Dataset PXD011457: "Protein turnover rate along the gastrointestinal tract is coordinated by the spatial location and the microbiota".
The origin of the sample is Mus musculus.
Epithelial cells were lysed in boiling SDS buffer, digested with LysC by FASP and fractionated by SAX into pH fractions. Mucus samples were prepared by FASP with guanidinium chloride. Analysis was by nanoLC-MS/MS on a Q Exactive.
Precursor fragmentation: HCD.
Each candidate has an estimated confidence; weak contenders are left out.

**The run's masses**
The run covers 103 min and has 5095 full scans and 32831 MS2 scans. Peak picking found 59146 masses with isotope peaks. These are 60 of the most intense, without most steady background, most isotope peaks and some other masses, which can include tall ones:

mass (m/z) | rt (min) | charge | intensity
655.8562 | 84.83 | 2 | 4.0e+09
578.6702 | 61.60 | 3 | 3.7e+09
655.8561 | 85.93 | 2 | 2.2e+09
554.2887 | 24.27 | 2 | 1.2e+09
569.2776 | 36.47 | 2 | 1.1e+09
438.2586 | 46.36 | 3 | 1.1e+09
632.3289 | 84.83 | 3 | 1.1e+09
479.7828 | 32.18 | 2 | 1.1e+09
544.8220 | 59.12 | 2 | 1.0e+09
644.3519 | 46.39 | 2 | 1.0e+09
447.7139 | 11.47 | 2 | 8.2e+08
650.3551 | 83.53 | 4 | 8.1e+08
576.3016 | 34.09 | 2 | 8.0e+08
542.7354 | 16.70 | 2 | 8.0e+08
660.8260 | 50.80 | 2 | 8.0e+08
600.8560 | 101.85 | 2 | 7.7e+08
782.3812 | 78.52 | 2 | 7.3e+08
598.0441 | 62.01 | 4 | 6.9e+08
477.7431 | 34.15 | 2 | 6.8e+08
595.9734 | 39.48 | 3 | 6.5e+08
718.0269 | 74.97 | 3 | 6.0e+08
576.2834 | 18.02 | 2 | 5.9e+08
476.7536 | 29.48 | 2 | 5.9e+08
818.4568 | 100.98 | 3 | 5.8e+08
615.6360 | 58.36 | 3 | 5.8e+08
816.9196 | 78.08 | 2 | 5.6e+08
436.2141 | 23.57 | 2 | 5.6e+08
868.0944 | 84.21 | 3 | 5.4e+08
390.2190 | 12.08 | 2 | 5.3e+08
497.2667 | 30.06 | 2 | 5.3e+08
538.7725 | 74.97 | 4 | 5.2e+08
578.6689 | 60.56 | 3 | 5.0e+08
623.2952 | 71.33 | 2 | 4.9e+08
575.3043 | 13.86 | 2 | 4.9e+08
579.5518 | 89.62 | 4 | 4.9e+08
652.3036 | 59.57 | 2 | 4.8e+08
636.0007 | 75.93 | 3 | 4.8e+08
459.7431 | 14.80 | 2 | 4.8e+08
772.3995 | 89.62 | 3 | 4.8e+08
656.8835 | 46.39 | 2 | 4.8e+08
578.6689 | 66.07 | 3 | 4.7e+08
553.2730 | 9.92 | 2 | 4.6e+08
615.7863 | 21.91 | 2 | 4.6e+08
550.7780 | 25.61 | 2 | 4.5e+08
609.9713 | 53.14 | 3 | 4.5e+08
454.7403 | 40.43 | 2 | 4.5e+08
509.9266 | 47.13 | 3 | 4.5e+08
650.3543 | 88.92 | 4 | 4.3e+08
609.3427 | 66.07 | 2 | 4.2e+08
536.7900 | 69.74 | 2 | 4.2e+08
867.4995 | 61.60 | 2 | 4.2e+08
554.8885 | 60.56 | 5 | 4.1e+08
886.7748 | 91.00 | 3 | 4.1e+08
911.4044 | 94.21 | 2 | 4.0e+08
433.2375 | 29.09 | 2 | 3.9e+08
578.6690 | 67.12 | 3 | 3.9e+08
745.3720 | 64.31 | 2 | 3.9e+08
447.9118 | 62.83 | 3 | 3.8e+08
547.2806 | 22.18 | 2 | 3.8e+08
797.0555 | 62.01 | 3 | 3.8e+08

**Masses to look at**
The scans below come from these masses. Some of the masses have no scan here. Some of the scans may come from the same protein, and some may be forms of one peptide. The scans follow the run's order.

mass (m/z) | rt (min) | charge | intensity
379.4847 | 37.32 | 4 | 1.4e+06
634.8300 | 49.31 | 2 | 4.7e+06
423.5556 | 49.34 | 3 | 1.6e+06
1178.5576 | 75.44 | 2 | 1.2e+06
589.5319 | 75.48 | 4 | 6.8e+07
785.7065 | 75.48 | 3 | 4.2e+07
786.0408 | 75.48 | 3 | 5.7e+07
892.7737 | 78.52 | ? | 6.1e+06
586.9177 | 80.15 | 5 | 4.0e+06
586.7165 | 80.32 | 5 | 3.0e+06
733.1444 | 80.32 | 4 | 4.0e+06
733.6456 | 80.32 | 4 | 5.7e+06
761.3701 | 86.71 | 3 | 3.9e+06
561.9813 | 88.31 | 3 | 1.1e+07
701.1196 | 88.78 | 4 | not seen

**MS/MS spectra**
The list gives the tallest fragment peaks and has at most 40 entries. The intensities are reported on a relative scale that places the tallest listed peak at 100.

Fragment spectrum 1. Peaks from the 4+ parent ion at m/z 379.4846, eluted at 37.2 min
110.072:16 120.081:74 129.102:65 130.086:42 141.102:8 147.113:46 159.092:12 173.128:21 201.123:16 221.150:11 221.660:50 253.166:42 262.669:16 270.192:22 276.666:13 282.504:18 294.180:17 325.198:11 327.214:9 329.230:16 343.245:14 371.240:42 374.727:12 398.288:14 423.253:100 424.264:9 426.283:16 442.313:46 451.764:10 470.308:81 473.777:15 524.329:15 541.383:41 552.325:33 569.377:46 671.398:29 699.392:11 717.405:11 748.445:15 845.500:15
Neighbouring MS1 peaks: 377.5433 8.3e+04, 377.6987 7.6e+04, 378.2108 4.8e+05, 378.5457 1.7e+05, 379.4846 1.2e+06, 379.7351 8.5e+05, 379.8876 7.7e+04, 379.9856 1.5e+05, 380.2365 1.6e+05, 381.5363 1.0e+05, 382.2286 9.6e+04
Sequence: LRTVVTPARVQFK (prob. 0.99)
Fragment assignments:
- y1, 147.11
- y2, 294.18
- y6, 748.45
- y6 2+, 374.73
- y7, 845.50
- y7 2+, 423.25
- y7 3+, 282.50
- y8 2+, 473.78
- b2, 270.19
- b3, 371.24
- b4, 470.31
- b5, 569.38
- y1-H2O, 129.10
- y1-NH3, 130.09
- b2-NH3, 253.17
- a3, 343.25
- a4, 442.31
- a5, 541.38
- int(TV-CO), 173.13
- int(TV), 201.12
- int(PAR), 325.20
- int(ARV), 327.21
- int(PARV), 424.26
- int(PARVQ), 552.33
- int(PARVQF), 699.39
- immonium F, 120.08

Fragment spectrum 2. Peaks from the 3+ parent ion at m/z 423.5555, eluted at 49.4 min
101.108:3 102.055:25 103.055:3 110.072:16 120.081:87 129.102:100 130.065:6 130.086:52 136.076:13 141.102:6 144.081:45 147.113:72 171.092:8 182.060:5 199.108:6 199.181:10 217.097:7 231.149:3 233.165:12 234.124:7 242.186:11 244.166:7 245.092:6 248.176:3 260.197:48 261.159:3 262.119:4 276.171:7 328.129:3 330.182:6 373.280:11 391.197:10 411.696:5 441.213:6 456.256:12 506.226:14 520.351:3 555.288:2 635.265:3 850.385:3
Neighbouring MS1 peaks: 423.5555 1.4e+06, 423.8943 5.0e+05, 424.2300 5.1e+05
Sequence: KFDDENFILK (prob. 0.99)
Fragment assignments:
- y1, 147.11
- y2, 260.20
- y3, 373.28
- y4, 520.35
- b2, 276.17
- b3, 391.20
- b4, 506.23
- b5, 635.27
- y1-H2O, 129.10
- y1-NH3, 130.09
- y2-H2O, 242.19
- a1, 101.11
- a2, 248.18
- int(FI-CO), 233.17
- int(NF-CO), 234.12
- int(FI), 261.16
- int(NF), 262.12
- immonium E, 102.06
- immonium F, 120.08

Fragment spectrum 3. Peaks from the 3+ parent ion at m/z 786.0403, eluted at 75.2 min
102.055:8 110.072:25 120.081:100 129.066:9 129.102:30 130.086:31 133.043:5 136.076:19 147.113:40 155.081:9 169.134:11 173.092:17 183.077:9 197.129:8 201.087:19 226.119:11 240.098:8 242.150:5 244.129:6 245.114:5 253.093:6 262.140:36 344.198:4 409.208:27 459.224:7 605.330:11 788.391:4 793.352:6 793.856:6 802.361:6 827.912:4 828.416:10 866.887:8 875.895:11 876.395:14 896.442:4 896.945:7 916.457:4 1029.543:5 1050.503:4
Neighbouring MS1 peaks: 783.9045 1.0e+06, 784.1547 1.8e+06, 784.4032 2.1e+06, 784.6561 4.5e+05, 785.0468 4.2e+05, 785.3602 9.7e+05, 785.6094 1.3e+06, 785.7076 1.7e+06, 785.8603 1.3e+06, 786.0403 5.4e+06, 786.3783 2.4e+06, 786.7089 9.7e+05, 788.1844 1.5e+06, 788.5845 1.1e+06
Sequence: EAFTDHGEEFAGRGVFPVFDK selected as M+1 (prob. 0.90)
Fragment assignments:
- y1, 147.11
- y2, 262.14
- y3, 409.21
- y5, 605.33
- y15 2+, 827.91
- y16 2+, 896.44
- b2, 201.09
- b15 2+, 802.36
- b16 2+, 875.90
- y1-H2O, 129.10
- y1-NH3, 130.09
- y2-H2O, 244.13
- y2-NH3, 245.11
- b2-H2O, 183.08
- b15-H2O 2+, 793.35
- b16-H2O 2+, 866.89
- a1, 102.06
- a2, 173.09
- int(AG), 129.07
- int(PV-CO), 169.13
- int(PV), 197.13
- int(DH), 253.09
- int(VFP), 344.20
- int(PVFD), 459.22
- immonium H, 110.07
- immonium F, 120.08
- b15-H2O 2+ isotope, 793.86
- y15 2+ isotope, 828.42
- b16 2+ isotope, 876.40
- y16 2+ isotope, 896.95

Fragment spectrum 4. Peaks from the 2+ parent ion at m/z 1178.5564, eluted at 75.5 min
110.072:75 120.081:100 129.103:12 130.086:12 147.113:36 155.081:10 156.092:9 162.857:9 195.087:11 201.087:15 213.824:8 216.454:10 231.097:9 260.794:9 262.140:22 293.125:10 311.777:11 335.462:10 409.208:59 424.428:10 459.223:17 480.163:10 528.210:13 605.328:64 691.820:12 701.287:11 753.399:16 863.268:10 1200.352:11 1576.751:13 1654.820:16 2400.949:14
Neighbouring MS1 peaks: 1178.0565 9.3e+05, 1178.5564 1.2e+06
Sequence: EAFTDHGEEFAGRGVFPVFDK selected as M+1 (prob. 0.90)
Fragment assignments:
- y1, 147.11
- y2, 262.14
- y3, 409.21
- y5, 605.33
- y15, 1654.82
- b2, 201.09
- b6, 701.29
- y1-H2O, 129.10
- y1-NH3, 130.09
- int(HG), 195.09
- int(PVFD), 459.22
- immonium H, 110.07
- immonium F, 120.08

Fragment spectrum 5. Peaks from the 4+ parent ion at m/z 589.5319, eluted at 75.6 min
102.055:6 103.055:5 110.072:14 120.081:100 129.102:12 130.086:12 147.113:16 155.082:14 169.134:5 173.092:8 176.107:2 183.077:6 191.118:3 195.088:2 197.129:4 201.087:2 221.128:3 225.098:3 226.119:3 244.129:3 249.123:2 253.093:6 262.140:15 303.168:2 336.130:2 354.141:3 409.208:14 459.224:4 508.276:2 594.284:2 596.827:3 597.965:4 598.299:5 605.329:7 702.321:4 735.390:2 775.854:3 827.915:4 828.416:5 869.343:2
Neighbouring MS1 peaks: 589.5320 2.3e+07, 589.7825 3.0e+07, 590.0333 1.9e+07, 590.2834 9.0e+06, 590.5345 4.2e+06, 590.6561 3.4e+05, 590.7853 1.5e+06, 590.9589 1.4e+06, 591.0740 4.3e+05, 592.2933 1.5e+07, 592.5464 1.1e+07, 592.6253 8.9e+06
Sequence: EAFTDHGEEFAGRGVFPVFDK (prob. 0.90)
Fragment assignments:
- y1, 147.11
- y2, 262.14
- y3, 409.21
- y4, 508.28
- y5, 605.33
- y5 2+, 303.17
- y11 2+, 596.83
- y15 2+, 827.92
- y16 3+, 597.97
- b2, 201.09
- y1-H2O, 129.10
- y1-NH3, 130.09
- y2-H2O, 244.13
- b2-H2O, 183.08
- b8-H2O, 869.34
- a1, 102.06
- a2, 173.09
- int(PV-CO), 169.13
- int(HG), 195.09
- int(PV), 197.13
- int(FT-CO), 221.13
- int(DH-CO), 225.10
- int(FT), 249.12
- int(DH), 253.09
- int(TDH-H2O), 336.13
- int(TDH), 354.14
- int(PVFD), 459.22
- immonium H, 110.07
- immonium F, 120.08
- y16 3+ isotope, 598.30
- y15 2+ isotope, 828.42

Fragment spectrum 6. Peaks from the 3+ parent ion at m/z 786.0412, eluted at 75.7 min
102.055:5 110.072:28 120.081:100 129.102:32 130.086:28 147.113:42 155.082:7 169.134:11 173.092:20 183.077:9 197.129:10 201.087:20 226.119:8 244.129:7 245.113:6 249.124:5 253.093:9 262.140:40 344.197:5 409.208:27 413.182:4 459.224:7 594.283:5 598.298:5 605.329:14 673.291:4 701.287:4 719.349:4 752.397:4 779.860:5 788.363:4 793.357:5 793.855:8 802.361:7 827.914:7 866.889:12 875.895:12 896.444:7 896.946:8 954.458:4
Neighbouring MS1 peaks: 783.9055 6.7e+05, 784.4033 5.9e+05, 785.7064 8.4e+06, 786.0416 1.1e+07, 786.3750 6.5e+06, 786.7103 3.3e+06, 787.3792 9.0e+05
Sequence: EAFTDHGEEFAGRGVFPVFDK selected as M+1 (prob. 0.90)
Fragment assignments:
- y1, 147.11
- y2, 262.14
- y3, 409.21
- y5, 605.33
- y6, 752.40
- y15 2+, 827.91
- y16 2+, 896.44
- b2, 201.09
- b6, 701.29
- b15 2+, 802.36
- b16 2+, 875.90
- y1-H2O, 129.10
- y1-NH3, 130.09
- y2-H2O, 244.13
- y2-NH3, 245.11
- b2-H2O, 183.08
- b15-H2O 2+, 793.36
- b16-H2O 2+, 866.89
- a1, 102.06
- a2, 173.09
- a6, 673.29
- int(PV-CO), 169.13
- int(PV), 197.13
- int(FT), 249.12
- int(DH), 253.09
- int(VFP), 344.20
- int(PVFD), 459.22
- immonium H, 110.07
- immonium F, 120.08
- b15-H2O 2+ isotope, 793.86
- y16 2+ isotope, 896.95

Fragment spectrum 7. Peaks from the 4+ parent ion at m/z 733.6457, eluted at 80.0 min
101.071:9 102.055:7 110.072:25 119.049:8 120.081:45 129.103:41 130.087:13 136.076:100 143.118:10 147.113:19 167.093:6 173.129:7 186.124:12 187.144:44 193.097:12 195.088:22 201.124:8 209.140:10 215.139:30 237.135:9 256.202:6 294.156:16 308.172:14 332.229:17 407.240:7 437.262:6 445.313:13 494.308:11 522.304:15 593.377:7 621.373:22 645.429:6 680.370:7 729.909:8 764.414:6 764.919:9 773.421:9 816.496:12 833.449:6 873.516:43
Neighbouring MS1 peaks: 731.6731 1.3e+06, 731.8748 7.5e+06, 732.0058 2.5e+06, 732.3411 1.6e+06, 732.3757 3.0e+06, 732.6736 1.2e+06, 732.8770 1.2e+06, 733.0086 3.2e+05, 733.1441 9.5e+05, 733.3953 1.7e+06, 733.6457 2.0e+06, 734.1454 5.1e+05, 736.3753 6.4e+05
Sequence: TLIGHVPDQREIVSFGSGYGGNSLLGKK selected as M+2 (prob. 0.90)
Fragment assignments:
- y1, 147.11
- y3, 332.23
- y4, 445.31
- y6, 645.43
- y8, 816.50
- y9, 873.52
- y9 2+, 437.26
- b2, 215.14
- b5, 522.30
- b6, 621.37
- b8, 833.45
- b12 2+, 680.37
- b13 2+, 729.91
- b14 2+, 773.42
- y1-H2O, 129.10
- y1-NH3, 130.09
- b14-H2O 2+, 764.41
- a2, 187.14
- a5, 494.31
- a6, 593.38
- int(GH-CO), 167.09
- int(SL-CO), 173.13
- int(GK), 186.12
- int(GH), 195.09
- int(SL), 201.12
- int(HV-CO), 209.14
- int(HV), 237.14
- int(GHV), 294.16
- int(IGH), 308.17
- int(IGHV), 407.24
- immonium Q, 101.07
- immonium E, 102.06
- immonium H, 110.07
- immonium F, 120.08
- immonium Y, 136.08
- b14-H2O 2+ isotope, 764.92

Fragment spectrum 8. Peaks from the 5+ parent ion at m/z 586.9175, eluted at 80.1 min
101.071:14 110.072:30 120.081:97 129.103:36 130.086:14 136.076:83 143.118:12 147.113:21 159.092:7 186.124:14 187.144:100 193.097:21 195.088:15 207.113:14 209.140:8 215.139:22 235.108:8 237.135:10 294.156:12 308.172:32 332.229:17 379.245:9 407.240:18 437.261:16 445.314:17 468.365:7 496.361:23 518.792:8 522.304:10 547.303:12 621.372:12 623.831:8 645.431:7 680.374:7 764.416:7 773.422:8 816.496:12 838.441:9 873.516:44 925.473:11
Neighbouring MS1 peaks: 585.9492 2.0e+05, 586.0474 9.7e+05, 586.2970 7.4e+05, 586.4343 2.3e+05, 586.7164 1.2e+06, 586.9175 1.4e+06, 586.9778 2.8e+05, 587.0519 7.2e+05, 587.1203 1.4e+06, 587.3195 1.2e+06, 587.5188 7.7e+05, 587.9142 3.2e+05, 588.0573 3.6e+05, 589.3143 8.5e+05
Sequence: TLIGHVPDQREIVSFGSGYGGNSLLGKK selected as M+1 (prob. 0.99)
Fragment assignments:
- y1, 147.11
- y3, 332.23
- y4, 445.31
- y6, 645.43
- y8, 816.50
- y9, 873.52
- y9 2+, 437.26
- y10 2+, 518.79
- y11 2+, 547.30
- b2, 215.14
- b5, 522.30
- b6, 621.37
- b11 2+, 623.83
- b12 2+, 680.37
- b14 2+, 773.42
- y1-H2O, 129.10
- y1-NH3, 130.09
- b14-H2O 2+, 764.42
- b15-NH3 2+, 838.44
- a2, 187.14
- int(GK), 186.12
- int(GH), 195.09
- int(SF-CO), 207.11
- int(HV-CO), 209.14
- int(SF), 235.11
- int(HV), 237.14
- int(GHV), 294.16
- int(IGH), 308.17
- int(IGHV), 407.24
- immonium Q, 101.07
- immonium H, 110.07
- immonium F, 120.08
- immonium Y, 136.08

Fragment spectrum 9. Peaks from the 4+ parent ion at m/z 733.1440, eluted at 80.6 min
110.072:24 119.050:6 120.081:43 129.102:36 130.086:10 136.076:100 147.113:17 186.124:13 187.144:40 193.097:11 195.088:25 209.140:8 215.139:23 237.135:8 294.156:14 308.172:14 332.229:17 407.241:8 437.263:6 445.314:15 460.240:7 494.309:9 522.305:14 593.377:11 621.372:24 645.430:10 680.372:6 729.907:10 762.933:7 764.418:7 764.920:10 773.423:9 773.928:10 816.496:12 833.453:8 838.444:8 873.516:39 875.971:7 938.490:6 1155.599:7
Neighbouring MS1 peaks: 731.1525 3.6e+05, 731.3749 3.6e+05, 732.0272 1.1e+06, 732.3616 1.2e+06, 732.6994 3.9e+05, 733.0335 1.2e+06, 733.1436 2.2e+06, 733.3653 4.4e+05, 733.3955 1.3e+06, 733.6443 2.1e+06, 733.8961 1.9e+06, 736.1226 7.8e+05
Sequence: TLIGHVPDQREIVSFGSGYGGNSLLGKK (prob. 0.90)
Fragment assignments:
- y1, 147.11
- y3, 332.23
- y4, 445.31
- y6, 645.43
- y8, 816.50
- y9, 873.52
- y9 2+, 437.26
- b2, 215.14
- b5, 522.31
- b6, 621.37
- b8, 833.45
- b12 2+, 680.37
- b13 2+, 729.91
- b14 2+, 773.42
- y1-H2O, 129.10
- y1-NH3, 130.09
- b14-H2O 2+, 764.42
- b15-NH3 2+, 838.44
- b18-H2O 2+, 938.49
- a2, 187.14
- a5, 494.31
- a6, 593.38
- int(GK), 186.12
- int(GH), 195.09
- int(HV-CO), 209.14
- int(HV), 237.14
- int(GHV), 294.16
- int(IGH), 308.17
- int(IGHV), 407.24
- immonium H, 110.07
- immonium F, 120.08
- immonium Y, 136.08
- b14-H2O 2+ isotope, 764.92
- b14 2+ isotope, 773.93

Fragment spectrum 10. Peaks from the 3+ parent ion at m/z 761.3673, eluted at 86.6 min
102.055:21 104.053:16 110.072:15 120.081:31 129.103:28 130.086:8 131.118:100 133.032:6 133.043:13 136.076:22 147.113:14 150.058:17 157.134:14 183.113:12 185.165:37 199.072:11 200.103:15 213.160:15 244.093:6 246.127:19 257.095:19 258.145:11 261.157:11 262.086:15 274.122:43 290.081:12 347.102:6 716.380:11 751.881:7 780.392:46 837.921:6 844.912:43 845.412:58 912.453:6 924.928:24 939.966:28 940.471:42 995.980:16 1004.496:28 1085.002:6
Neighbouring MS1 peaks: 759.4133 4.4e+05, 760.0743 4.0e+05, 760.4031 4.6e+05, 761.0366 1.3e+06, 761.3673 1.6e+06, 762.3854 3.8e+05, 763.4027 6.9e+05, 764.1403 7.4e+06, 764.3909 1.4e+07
Sequence: none found

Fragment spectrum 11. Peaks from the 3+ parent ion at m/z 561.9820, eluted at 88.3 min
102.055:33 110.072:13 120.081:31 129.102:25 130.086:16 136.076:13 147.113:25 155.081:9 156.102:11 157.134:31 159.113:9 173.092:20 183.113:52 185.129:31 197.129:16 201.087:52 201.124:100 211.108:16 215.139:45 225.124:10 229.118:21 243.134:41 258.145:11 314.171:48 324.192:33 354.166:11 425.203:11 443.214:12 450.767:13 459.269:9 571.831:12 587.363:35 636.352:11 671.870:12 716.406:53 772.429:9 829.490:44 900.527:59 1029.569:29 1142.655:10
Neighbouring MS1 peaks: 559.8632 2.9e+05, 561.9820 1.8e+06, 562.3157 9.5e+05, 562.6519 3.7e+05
Sequence: EVLAELEALEGRVQK (prob. 0.99)
Fragment assignments:
- y1, 147.11
- y5, 587.36
- y6, 716.41
- y7, 829.49
- y8, 900.53
- y8 2+, 450.77
- y9, 1029.57
- y10, 1142.66
- y10 2+, 571.83
- y11 2+, 636.35
- y12 2+, 671.87
- b2, 229.12
- y1-H2O, 129.10
- y1-NH3, 130.09
- y2-NH3, 258.15
- b2-H2O, 211.11
- b3-H2O, 324.19
- a1, 102.06
- a2, 201.12
- int(LA-CO), 157.13
- int(AE-CO), 173.09
- int(LA), 185.13
- int(AE), 201.09
- int(EL-CO), 215.14
- int(EL-H2O), 225.12
- int(EL), 243.13
- int(LAE), 314.17
- int(AELE), 443.21

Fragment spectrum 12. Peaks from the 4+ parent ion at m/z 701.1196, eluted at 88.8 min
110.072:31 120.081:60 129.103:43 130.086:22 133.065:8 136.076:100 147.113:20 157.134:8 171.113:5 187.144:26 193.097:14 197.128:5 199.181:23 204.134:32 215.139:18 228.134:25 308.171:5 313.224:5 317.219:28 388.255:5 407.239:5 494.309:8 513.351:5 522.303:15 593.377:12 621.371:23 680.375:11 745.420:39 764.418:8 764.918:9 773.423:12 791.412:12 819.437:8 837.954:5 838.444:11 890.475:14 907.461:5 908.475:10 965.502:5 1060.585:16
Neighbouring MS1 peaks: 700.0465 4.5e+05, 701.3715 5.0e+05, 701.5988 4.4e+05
Compared with scan 9, the neutral mass is about 128.10 Da lighter. Recurring here: that scan's b2, b5, b6, b12 2+, b14 2+ and y1. Shifted by that mass: that scan's y3 to 204.13 (y2 here), y4 to 317.22 (y3 here), y9 to 745.42 (y8 here).
Sequence: TLIGHVPDQREIVSFGSGYGGNSLLGK (prob. 0.90)
Fragment assignments:
- y1, 147.11
- y2, 204.13
- y3, 317.22
- y8, 745.42
- y10, 965.50
- b2, 215.14
- b5, 522.30
- b6, 621.37
- b12 2+, 680.38
- b14 2+, 773.42
- y1-H2O, 129.10
- y1-NH3, 130.09
- y9-H2O, 890.48
- b2-H2O, 197.13
- b14-H2O 2+, 764.42
- b15-H2O 2+, 837.95
- b15-NH3 2+, 838.44
- a2, 187.14
- a5, 494.31
- a6, 593.38
- int(IG), 171.11
- int(IGH), 308.17
- int(IGHV), 407.24
- immonium H, 110.07
- immonium F, 120.08
- immonium Y, 136.08
- b14-H2O 2+ isotope, 764.92

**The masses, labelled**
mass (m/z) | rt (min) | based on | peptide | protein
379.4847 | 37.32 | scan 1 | LRTVVTPARVQFK | Lypla2
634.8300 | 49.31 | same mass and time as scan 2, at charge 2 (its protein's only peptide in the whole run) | KFDDENFILK | Ppie (rests on one peptide)
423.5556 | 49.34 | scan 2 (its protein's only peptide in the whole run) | KFDDENFILK | Ppie (rests on one peptide)
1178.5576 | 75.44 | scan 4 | EAFTDHGEEFAGRGVFPVFDK selected as M+1 | Cyp2c65
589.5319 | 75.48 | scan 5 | EAFTDHGEEFAGRGVFPVFDK | Cyp2c65
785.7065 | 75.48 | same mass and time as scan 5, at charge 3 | EAFTDHGEEFAGRGVFPVFDK | Cyp2c65
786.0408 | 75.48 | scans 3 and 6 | EAFTDHGEEFAGRGVFPVFDK selected as M+1 | Cyp2c65
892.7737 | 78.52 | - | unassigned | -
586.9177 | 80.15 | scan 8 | TLIGHVPDQREIVSFGSGYGGNSLLGKK selected as M+1 | Pck2
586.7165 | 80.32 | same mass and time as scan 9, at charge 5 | TLIGHVPDQREIVSFGSGYGGNSLLGKK | Pck2
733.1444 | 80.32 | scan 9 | TLIGHVPDQREIVSFGSGYGGNSLLGKK | Pck2
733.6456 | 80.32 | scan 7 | TLIGHVPDQREIVSFGSGYGGNSLLGKK selected as M+2 | Pck2
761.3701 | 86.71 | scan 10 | unassigned | -
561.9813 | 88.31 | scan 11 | EVLAELEALEGRVQK | Pck2
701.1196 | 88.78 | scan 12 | TLIGHVPDQREIVSFGSGYGGNSLLGK | Pck2

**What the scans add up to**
- Scans 7, 8, 9, 11 and 12: 3 peptides of Phosphoenolpyruvate carboxykinase [GTP], mitochondrial (Pck2, Q8BH04). These scans cover residues 235-262 and 625-639 of its 640 residues.